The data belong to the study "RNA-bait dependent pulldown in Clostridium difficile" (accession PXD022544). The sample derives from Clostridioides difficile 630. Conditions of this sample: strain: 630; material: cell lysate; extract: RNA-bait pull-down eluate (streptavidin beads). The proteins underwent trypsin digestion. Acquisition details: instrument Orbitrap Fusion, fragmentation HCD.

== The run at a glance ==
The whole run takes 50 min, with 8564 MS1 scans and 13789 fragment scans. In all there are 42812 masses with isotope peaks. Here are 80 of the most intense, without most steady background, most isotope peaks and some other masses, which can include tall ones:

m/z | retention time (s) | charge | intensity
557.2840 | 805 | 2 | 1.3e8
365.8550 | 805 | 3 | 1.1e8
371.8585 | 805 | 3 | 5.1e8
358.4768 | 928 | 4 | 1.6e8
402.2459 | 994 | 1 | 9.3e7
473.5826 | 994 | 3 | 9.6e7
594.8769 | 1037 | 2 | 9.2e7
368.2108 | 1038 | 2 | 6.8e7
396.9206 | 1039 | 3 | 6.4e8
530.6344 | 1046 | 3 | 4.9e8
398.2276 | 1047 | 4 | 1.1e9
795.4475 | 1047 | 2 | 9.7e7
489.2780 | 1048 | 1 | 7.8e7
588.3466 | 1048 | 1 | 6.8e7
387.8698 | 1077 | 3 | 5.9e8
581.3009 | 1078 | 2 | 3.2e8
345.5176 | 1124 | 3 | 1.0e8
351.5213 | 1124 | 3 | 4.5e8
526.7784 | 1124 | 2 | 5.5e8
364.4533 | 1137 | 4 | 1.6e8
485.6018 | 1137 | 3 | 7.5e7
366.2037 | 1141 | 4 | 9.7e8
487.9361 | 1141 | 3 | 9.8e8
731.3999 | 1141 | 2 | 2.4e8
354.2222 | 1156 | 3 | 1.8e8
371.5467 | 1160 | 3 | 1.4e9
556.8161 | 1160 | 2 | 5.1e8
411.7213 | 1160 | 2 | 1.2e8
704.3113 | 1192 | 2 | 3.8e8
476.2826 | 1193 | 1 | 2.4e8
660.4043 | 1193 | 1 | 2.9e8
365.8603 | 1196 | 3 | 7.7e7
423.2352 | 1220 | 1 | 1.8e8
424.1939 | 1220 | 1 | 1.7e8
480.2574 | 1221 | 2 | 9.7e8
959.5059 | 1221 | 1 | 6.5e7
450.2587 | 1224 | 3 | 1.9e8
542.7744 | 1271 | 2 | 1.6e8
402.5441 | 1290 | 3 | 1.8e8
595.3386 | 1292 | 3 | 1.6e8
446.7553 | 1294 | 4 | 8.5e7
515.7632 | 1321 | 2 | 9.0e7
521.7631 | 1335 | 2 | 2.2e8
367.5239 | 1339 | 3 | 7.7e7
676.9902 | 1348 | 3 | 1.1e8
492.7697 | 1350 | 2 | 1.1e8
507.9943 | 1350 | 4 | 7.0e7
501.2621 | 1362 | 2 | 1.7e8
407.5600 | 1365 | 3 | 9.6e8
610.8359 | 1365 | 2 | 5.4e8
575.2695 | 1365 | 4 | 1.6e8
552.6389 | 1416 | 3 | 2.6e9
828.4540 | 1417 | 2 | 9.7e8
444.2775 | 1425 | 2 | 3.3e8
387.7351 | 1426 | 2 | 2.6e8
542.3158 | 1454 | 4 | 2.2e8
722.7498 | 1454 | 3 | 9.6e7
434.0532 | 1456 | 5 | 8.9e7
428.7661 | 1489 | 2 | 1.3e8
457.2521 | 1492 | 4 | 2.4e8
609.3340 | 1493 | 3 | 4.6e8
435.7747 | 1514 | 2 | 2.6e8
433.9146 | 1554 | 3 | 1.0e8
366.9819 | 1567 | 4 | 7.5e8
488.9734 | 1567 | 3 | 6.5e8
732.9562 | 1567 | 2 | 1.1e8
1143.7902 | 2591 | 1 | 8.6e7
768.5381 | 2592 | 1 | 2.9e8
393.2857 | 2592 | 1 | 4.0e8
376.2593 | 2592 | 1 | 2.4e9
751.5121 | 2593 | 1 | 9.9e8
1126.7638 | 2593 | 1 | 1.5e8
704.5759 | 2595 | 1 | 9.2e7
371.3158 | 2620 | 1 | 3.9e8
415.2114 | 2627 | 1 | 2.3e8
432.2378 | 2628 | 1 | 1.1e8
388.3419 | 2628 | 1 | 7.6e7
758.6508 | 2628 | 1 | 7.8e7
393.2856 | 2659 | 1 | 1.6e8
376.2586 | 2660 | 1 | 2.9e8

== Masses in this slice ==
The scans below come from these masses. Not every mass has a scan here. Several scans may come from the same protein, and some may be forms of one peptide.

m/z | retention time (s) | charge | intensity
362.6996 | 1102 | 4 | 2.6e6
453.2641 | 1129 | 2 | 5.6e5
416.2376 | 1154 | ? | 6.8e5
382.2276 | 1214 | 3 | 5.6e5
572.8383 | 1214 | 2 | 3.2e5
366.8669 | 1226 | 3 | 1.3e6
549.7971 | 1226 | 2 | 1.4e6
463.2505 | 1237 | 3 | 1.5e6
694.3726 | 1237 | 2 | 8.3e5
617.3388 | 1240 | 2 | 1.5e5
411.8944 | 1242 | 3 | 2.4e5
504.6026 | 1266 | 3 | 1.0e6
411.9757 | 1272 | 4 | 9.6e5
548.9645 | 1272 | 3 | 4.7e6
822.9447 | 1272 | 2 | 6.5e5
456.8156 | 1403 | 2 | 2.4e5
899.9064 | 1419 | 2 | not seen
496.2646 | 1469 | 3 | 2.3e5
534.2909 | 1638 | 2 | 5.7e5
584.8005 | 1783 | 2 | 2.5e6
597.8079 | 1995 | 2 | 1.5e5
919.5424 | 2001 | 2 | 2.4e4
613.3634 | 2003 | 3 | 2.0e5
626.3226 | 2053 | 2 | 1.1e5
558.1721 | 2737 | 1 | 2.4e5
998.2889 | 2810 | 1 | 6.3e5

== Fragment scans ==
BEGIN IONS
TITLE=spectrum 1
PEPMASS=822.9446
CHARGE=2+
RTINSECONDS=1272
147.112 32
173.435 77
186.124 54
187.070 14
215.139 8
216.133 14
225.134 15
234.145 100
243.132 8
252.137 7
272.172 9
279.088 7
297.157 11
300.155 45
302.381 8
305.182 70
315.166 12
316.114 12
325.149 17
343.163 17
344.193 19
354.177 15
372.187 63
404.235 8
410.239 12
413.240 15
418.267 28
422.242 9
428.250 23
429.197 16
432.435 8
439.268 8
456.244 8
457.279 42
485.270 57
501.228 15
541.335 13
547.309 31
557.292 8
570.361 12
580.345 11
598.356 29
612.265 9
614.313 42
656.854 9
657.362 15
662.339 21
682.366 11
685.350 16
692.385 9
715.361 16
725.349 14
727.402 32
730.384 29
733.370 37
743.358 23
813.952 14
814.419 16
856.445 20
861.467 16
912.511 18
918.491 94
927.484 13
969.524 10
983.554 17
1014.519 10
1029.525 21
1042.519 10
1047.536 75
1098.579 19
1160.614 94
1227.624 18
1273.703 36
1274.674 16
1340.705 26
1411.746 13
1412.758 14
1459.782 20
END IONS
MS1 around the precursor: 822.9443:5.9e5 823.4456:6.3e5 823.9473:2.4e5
Ion assignments:
- y1, 147.112
- y2, 234.145
- y3, 305.182
- y4, 418.267
- y5, 547.309
- y6, 662.339
- y7, 733.370
- y8, 861.467
- y9, 918.491
- y10, 1047.536
- y11, 1160.614
- y12, 1273.703
- y14, 1459.782
- y14(2+), 730.384
- b2, 186.124
- b4, 372.187
- b5, 485.270
- b6, 598.356
- b7, 727.402
- b9, 912.511
- b10, 983.554
- b11, 1098.579
- b12, 1227.624
- b12(2+), 614.313
- b13, 1340.705
- b14, 1411.746
- y2-18, 216.133
- y7-18, 715.361
- y10-18, 1029.525
- b3-18, 225.134
- b4-18, 354.177
- b6-18, 580.345
- a4, 344.193
- a5, 457.279
- a6, 570.361
- internal GE, 187.070
- internal EI-28, 215.139
- internal EI, 243.132
- internal KGE-18, 297.157
- internal GEI, 300.155
- internal KGE, 315.166
- internal ADE, 316.114
- internal GEIL, 413.240
- internal KGEI, 428.250
- internal ADEI, 429.197
- b14 iso1, 1412.758
Proposed sequence: GKGEILEGKADEIASK
Conf.: confident, 99%
Source protein: Electron transfer flavoprotein small subunit (etfB1, Q188I4)

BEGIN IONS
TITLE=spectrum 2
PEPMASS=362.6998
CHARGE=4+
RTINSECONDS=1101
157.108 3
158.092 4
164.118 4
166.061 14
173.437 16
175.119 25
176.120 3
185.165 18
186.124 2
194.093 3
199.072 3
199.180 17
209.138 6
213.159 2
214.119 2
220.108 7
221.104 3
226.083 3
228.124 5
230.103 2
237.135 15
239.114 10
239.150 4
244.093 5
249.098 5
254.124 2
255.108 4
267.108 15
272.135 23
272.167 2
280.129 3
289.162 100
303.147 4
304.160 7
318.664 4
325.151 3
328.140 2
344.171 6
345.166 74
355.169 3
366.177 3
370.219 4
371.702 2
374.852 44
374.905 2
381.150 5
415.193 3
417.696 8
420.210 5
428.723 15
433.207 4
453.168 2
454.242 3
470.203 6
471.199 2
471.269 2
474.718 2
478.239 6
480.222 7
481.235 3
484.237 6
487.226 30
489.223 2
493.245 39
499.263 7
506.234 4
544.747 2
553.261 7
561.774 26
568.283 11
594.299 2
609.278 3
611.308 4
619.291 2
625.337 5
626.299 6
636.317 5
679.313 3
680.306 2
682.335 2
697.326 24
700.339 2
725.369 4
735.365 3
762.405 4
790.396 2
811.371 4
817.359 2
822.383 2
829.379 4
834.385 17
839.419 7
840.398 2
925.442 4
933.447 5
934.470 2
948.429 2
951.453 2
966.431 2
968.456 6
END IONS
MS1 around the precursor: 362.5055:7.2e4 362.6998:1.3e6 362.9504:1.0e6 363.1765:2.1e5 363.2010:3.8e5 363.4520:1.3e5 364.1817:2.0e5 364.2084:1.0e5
Ion assignments: no ion series assigned
Proposed sequence: no reliable match

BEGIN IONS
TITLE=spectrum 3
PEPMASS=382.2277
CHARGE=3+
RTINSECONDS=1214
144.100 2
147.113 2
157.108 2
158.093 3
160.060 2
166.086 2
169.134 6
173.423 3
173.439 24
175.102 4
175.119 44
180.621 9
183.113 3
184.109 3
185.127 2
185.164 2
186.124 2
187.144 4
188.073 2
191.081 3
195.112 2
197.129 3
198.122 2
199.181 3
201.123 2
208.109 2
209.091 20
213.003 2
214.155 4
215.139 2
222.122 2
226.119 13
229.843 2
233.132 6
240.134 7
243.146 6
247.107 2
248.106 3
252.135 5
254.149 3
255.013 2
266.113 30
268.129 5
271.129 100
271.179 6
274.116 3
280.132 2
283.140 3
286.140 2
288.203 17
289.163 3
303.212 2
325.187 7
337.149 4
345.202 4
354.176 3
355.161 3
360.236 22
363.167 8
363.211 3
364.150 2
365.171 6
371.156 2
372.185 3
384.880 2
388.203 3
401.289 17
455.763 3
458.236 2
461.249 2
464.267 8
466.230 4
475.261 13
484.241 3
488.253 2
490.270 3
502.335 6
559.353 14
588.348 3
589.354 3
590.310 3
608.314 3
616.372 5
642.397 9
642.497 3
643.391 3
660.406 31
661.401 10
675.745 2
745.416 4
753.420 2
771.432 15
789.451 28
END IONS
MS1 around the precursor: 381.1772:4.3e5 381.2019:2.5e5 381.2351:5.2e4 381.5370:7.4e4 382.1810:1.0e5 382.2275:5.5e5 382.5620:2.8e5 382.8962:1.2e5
Ion assignments:
- y1, 175.119
- y2, 288.203
- y3, 401.289
- y4, 502.335
- y5, 559.353
- y6, 660.406
- y7, 789.451
- y1-18, 157.108
- y1-17, 158.093
- y2-17, 271.179
- y6-18, 642.397
- y7-18, 771.432
- internal NKE-18, 354.176
- internal NKE, 372.185
Proposed sequence: INKETGTLIR
Conf.: confident, 99%
Source protein: Electron transfer flavoprotein small subunit (etfB1, Q188I4)

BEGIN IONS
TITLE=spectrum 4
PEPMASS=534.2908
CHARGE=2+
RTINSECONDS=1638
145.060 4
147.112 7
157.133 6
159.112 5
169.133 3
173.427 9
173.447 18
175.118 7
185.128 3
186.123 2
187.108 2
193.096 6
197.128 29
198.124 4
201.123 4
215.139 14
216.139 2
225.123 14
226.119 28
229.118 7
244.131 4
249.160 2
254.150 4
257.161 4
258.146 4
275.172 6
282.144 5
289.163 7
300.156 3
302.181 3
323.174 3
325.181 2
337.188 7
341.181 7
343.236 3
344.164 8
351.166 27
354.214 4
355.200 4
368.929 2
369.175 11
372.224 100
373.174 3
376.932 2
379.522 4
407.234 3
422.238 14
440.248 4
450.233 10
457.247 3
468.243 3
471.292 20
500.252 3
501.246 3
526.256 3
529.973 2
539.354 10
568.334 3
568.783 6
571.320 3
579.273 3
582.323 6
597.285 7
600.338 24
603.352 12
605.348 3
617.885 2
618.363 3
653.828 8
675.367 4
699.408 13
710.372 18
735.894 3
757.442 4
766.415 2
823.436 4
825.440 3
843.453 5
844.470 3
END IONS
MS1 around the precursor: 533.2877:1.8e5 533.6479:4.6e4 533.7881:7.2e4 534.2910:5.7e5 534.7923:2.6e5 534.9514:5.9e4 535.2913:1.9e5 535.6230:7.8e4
Ion assignments:
- y1, 147.112
- y2, 275.172
- y3, 372.224
- y4, 471.292
- y5, 600.338
- y6, 699.408
- y8, 843.453
- y8(2+), 422.238
- b2, 225.123
- b3, 282.144
- b4, 369.175
- b5, 468.243
- b6, 597.285
- y2-18, 257.161
- y2-17, 258.146
- y3-18, 354.214
- y3-17, 355.200
- y5-18, 582.323
- y8-18, 825.440
- b4-18, 351.166
- b5-18, 450.233
- b6-18, 579.273
- a2, 197.128
- a3, 254.150
- a4, 341.181
- a5, 440.248
- internal GS, 145.060
- internal SV-28, 159.112
- internal SV, 187.108
- internal PQ-28, 198.124
- internal VE-28, 201.123
- internal PQ, 226.119
- internal VE, 229.118
- internal GSV, 244.131
Proposed sequence: (pyro)-QIGSVEVPQK
Conf.: confident, 99%
Source protein: Elongation factor 4 (lepA, Q182F4)

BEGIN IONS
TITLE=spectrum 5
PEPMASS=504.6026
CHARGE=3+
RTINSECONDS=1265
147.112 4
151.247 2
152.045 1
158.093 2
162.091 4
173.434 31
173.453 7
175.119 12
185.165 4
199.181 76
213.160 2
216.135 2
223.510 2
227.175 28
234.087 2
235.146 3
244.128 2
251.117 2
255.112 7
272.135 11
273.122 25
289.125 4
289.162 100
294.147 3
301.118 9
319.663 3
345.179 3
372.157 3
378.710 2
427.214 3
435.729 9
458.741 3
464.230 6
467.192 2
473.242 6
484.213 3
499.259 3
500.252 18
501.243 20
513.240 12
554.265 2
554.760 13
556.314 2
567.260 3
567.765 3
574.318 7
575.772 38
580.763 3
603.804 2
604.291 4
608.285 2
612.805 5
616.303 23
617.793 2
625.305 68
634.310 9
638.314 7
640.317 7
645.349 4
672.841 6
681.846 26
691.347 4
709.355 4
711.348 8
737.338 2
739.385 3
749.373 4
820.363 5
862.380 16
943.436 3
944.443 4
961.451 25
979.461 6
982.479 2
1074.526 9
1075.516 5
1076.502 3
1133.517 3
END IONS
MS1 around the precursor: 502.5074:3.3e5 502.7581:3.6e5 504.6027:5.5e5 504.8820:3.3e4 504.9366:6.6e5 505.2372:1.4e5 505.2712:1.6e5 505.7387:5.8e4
Ion assignments: no ion series assigned
Proposed sequence: none found

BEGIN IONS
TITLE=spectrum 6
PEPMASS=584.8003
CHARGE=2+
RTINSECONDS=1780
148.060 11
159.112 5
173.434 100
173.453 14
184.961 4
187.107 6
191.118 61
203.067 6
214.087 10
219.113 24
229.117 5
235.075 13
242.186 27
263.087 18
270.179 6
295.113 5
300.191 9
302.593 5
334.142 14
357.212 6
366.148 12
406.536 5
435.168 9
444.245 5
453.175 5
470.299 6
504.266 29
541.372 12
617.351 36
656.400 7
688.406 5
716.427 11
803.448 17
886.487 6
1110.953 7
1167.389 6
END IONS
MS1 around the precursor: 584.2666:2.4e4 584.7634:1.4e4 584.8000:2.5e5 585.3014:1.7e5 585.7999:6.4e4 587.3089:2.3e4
Ion assignments:
- y1, 148.060
- y2, 263.087
- y4, 504.266
- y5, 617.351
- y7, 803.448
- b2, 219.113
- b3, 366.148
- b4, 453.175
- y8-64, 886.487
- b4-18, 435.168
- a2, 191.118
- internal SV-28, 159.112
- internal SV, 187.107
- internal LD, 229.117
- internal M(ox)S, 235.075
- internal LK, 242.186
- internal FM(ox), 295.113
- internal SVL, 300.191
- internal M(ox)SV, 334.142
- internal KLD, 357.212
- internal LKLD, 470.299
Proposed sequence: AFM(ox)SVLKLDE
Conf.: confident, 99%
Source protein: Elongation factor 4 (lepA, Q182F4)

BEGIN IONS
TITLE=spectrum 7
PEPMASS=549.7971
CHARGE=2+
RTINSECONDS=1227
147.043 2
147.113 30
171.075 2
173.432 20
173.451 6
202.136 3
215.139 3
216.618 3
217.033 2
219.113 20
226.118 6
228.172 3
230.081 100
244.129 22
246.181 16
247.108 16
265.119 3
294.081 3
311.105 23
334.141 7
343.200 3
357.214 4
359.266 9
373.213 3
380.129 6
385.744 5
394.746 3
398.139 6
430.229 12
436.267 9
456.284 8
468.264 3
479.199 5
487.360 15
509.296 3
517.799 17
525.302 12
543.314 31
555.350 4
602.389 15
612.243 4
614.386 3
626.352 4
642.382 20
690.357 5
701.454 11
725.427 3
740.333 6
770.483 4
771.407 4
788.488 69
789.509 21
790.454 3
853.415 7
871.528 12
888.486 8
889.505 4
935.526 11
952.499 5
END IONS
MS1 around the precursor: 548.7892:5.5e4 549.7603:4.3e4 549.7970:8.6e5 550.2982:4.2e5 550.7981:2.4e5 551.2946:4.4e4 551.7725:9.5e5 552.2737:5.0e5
Ion assignments:
- y1, 147.113
- y2, 246.181
- y3, 359.266
- y4, 487.360
- y5, 602.389
- y6, 701.454
- y7, 788.488
- y7(2+), 394.746
- y8, 935.526
- y8(2+), 468.264
- b2, 311.105
- b3, 398.139
- b5, 612.243
- b6, 740.333
- b7, 853.415
- y2-18, 228.172
- y7-18, 770.483
- y7-18(2+), 385.744
- y8-64, 871.528
- y8-64(2+), 436.267
- b2-64, 247.108
- b3-64, 334.141
- b3-18, 380.129
- b4-18, 479.199
- b8-64, 888.486
- parent-64(2+), 517.799
- internal VDK, 343.200
- internal DKI, 357.214
- internal SVDK, 430.229
- internal VDKI, 456.284
Proposed sequence: YM(ox)SVDKIVK
Conf.: confident, 99%
Source protein: Electron transfer flavoprotein small subunit (etfB1, Q188I4)

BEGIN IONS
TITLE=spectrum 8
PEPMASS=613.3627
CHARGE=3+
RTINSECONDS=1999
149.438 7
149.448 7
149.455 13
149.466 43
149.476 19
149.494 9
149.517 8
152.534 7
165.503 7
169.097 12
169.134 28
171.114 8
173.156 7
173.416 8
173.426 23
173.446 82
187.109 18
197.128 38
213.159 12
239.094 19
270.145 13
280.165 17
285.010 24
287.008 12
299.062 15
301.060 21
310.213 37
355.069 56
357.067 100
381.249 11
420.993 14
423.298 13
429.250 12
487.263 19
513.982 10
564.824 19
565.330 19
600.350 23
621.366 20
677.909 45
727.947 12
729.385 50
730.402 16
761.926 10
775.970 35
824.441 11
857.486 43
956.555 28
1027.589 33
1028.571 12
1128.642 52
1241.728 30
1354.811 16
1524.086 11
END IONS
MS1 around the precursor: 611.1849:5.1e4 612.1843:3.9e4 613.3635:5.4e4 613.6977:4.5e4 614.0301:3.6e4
Ion assignments:
- y4, 487.263
- y5, 600.350
- y6, 729.385
- y7, 857.486
- y7(2+), 429.250
- y8, 956.555
- y9, 1027.589
- y10, 1128.642
- y10(2+), 564.824
- y11, 1241.728
- y11(2+), 621.366
- y12, 1354.811
- y12(2+), 677.909
- y14(2+), 775.970
- b2, 187.109
- b2-18, 169.097
- b3-18, 270.145
- internal PVL, 310.213
- internal PVLL, 423.298
- y10(2+) iso1, 565.330
Proposed sequence: VSTPVLLTAVKELNTPR
Conf.: confident, 99%
Source protein: Electron transfer flavoprotein small subunit (etfB1, Q188I4)

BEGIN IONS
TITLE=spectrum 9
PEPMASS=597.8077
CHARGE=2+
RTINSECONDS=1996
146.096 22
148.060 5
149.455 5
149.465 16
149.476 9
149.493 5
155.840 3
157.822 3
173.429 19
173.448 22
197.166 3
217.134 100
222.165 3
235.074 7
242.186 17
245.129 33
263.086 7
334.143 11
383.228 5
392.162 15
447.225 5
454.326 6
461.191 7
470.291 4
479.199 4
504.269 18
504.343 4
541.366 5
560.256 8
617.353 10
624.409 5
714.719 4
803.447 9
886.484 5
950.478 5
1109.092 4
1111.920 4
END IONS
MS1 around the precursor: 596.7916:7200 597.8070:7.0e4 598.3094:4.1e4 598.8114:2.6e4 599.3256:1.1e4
Against scan 6, the neutral mass is about 26.01 Da heavier. Shared peaks include scan 6's y1, y2, y4, y5 and y7. Moved by the same mass: scan 6's b2 to 245.129, b3 to 392.162, b4 to 479.199.
Ion assignments:
- y1, 148.060
- y2, 263.086
- y4, 504.269
- y5, 617.353
- y7, 803.447
- y8, 950.478
- b2, 245.129
- b3, 392.162
- b4, 479.199
- y8-64, 886.484
- b4-18, 461.191
- b5-18, 560.256
- a2, 217.134
- internal M(ox)S, 235.074
- internal LK, 242.186
- internal M(ox)SV, 334.143
- internal M(ox)SVL, 447.225
Proposed sequence: (+26)-AFM(ox)SVLKLDE
Conf.: fairly confident, 90%
Source protein: Elongation factor 4 (lepA, Q182F4)

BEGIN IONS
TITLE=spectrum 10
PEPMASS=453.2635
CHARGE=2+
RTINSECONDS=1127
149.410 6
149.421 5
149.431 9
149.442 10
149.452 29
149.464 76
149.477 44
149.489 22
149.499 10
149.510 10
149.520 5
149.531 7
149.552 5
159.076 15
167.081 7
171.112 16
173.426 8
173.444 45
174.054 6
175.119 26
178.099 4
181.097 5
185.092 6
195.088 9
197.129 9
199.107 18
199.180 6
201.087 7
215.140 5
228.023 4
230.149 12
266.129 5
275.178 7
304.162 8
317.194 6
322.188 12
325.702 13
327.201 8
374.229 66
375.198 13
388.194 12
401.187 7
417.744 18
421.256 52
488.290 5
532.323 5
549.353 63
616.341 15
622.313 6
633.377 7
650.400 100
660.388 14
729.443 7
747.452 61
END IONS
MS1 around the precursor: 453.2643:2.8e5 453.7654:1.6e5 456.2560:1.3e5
Ion assignments:
- y1, 175.119
- y2, 322.188
- y3, 421.256
- y4, 549.353
- y4(2+), 275.178
- y5, 650.400
- y5(2+), 325.702
- y6, 747.452
- y6(2+), 374.229
- y7(2+), 417.744
- b2, 159.076
- y4-17, 532.323
- y5-17, 633.377
- y6-18, 729.443
- internal SP-18, 167.081
- internal PT-28, 171.112
- internal PT-18, 181.097
- internal SP, 185.092
- internal PT, 199.107
- internal TK, 230.149
- internal PTK, 327.201
Proposed sequence: ASPTKVFR
Conf.: confident, 99%
Source protein: Electron transfer flavoprotein small subunit (etfB1, Q188I4)

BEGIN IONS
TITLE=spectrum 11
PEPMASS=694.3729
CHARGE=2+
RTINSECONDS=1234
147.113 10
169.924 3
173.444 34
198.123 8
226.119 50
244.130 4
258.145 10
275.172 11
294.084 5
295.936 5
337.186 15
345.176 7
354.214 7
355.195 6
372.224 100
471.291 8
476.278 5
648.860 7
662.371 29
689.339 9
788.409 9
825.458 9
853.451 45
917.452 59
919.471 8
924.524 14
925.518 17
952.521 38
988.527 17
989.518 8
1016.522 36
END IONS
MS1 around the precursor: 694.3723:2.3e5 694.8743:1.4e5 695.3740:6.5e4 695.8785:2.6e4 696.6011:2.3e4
Compared with scan 4, this peptide measures about 320.16 Da heavier. Recurring here: that scan's y1, y2, y3 and y4. Shifted by that mass: that scan's b4 to 689.339 (b6 here), b5 to 788.409 (b7 here), b6 to 917.452 (b8 here).
Ion assignments:
- y1, 147.113
- y2, 275.172
- y3, 372.224
- y4, 471.291
- b6, 689.339
- b6(2+), 345.176
- b7, 788.409
- b8, 917.452
- b9, 1016.522
- y2-17, 258.145
- y3-18, 354.214
- y3-17, 355.195
- b8-64, 853.451
- b9-64, 952.521
- a9, 988.527
- parent-64(2+), 662.371
- internal PQ-28, 198.123
- internal PQ, 226.119
- internal GSV, 244.130
Proposed sequence: M(ox)RQIGSVEVPQK
Conf.: confident, 99%
Source protein: Elongation factor 4 (lepA, Q182F4)

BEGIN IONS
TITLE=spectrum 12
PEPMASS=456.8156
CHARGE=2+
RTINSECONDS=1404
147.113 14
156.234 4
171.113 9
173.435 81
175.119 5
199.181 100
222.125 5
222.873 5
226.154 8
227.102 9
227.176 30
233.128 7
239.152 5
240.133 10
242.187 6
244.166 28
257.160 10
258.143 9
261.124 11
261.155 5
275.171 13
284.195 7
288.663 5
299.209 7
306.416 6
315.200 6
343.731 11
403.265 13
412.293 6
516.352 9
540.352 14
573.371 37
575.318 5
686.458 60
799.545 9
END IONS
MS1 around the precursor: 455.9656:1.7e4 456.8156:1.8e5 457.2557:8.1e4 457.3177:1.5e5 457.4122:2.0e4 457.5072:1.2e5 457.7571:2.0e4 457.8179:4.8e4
Ion assignments:
- y1, 147.113
- y2, 275.171
- y3, 403.265
- y4, 516.352
- y5, 573.371
- y6, 686.458
- y6(2+), 343.731
- y7, 799.545
- b2, 227.176
- y2-18, 257.160
- y2-17, 258.143
- a2, 199.181
- internal IG, 171.113
- internal LK, 242.187
- internal IIG, 284.195
- internal GLK, 299.209
- internal IGLK, 412.293
Proposed sequence: IIIGLKQK
Conf.: confident, 99%
Source protein: Electron transfer flavoprotein small subunit (etfB1, Q188I4)

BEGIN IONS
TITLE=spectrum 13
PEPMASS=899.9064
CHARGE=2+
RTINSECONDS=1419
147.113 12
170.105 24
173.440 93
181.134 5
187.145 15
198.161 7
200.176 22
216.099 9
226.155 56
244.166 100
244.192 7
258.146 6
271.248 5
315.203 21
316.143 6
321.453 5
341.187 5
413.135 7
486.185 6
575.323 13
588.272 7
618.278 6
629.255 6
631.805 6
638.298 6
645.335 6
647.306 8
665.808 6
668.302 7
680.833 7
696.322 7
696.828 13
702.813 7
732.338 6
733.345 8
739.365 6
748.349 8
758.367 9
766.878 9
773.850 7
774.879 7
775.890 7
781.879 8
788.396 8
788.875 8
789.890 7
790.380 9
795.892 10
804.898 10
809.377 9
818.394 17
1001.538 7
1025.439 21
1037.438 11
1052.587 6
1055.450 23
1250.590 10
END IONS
Ion assignments: no ion series assigned
Proposed sequence: no reliable match

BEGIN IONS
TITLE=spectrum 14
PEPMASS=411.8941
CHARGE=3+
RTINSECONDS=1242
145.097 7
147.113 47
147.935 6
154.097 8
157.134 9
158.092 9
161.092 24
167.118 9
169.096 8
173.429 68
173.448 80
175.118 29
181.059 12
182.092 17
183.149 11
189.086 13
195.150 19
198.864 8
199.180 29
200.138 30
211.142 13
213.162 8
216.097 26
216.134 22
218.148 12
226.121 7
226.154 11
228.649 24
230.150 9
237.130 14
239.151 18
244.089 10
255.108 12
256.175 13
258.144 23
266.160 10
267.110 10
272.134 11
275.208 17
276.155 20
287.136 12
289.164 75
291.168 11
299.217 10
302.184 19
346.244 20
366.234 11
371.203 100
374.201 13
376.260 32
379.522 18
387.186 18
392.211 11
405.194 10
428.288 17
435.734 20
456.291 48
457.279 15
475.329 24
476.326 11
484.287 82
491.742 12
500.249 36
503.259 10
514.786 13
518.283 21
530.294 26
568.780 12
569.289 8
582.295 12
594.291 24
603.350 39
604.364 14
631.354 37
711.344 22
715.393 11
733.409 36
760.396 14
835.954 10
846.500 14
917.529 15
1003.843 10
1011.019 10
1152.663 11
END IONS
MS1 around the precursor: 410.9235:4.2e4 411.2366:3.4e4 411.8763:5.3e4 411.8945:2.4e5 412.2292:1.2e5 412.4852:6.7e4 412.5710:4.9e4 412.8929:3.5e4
Ion assignments:
- y1, 147.113
- y2, 276.155
- y3, 405.194
- y4, 518.283
- y6, 733.409
- y7, 846.500
- y8, 917.529
- b2, 189.086
- y2-18, 258.144
- y3-18, 387.186
- y6-18, 715.393
- y9-17(2+), 514.786
- a2, 161.092
Proposed sequence: TSQALSKLEEK
Conf.: confident, 99%
Source protein: Acetyl-coenzyme A carboxylase carboxyl transferase subunit beta (accD, Q187P6)
Probable co-eluting peptide: VRDLFEQAKK, 3+, precursor 411.90. Ions: b2 256.175, y2 275.208, y3 346.244, b3 371.203, b4 484.287, b5 631.354, b6 760.396

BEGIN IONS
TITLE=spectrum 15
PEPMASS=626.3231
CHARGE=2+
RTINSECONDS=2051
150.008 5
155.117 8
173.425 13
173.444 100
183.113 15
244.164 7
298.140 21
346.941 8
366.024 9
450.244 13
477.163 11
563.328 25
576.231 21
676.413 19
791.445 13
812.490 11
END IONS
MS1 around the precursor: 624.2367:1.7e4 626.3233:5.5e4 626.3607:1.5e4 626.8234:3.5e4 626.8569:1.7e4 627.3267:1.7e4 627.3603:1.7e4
Ion assignments:
- y4, 450.244
- y5, 563.328
- y6, 676.413
- y7, 791.445
- b2, 183.113
- b3, 298.140
- b5, 576.231
- a2, 155.117
Proposed sequence: (+26)-VGDYDIIFAGR
Conf.: fairly confident, 85%
Competing matches: none of these, doubtful, 15%
Source protein: Electron transfer flavoprotein small subunit (etfB1, Q188I4)

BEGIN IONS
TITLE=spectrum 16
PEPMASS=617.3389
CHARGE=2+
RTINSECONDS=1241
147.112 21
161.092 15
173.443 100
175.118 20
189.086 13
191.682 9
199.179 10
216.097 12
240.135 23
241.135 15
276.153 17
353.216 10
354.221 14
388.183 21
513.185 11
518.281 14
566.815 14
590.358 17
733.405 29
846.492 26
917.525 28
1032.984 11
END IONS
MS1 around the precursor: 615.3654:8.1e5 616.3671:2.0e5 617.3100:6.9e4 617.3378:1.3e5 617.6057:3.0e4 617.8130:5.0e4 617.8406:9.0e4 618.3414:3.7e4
Same neutral mass as scan 14, in a different charge state and at about the same time. Recurring here: that scan's b2, y1, y2, y4, y6, y7 and y8.
Ion assignments:
- y1, 147.112
- y2, 276.153
- y4, 518.281
- y6, 733.405
- y7, 846.492
- y8, 917.525
- y10(2+), 566.815
- b2, 189.086
- b4, 388.183
- a2, 161.092
- internal SQ, 216.097
Proposed sequence: TSQALSKLEEK
Conf.: confident, 99%
Source protein: Acetyl-coenzyme A carboxylase carboxyl transferase subunit beta (accD, Q187P6)

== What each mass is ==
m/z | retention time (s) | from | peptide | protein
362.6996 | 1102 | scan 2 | unlabelled | -
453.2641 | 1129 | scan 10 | ASPTKVFR | etfB1
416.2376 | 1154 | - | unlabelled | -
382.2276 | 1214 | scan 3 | INKETGTLIR | etfB1
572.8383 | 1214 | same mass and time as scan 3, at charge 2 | INKETGTLIR | etfB1
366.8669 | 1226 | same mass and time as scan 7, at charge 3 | YM(ox)SVDKIVK | etfB1
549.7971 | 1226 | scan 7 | YM(ox)SVDKIVK | etfB1
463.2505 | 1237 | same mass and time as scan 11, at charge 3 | M(ox)RQIGSVEVPQK | lepA
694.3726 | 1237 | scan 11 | M(ox)RQIGSVEVPQK | lepA
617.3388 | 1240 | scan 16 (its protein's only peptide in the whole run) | TSQALSKLEEK | accD (rests on one peptide)
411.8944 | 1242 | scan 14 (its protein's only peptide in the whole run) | TSQALSKLEEK | accD (rests on one peptide)
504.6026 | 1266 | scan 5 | unlabelled | -
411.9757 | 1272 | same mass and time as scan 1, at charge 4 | GKGEILEGKADEIASK | etfB1
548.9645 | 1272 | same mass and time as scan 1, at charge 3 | GKGEILEGKADEIASK | etfB1
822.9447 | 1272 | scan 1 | GKGEILEGKADEIASK | etfB1
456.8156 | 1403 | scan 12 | IIIGLKQK | etfB1
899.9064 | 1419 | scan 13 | unlabelled | -
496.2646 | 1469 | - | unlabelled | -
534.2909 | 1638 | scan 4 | (pyro)-QIGSVEVPQK | lepA
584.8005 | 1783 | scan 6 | AFM(ox)SVLKLDE | lepA
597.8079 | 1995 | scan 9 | (+26)-AFM(ox)SVLKLDE | lepA
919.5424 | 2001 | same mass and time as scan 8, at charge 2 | VSTPVLLTAVKELNTPR | etfB1
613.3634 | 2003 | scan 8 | VSTPVLLTAVKELNTPR | etfB1
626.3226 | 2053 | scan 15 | (+26)-VGDYDIIFAGR | etfB1
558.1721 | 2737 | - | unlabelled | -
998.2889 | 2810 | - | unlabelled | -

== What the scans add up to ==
- Scans 1, 3, 7, 8, 10, 12 and 15: 7 peptides of Electron transfer flavoprotein small subunit (etfB1, Q188I4). These scans cover residues 18-27, 109-119, 170-195, 220-227 and 235-258 of its 261 residues.
- Scans 4, 6, 9 and 11: 3 peptides of Elongation factor 4 (lepA, Q182F4). These scans cover residues 580-601 of its 601 residues.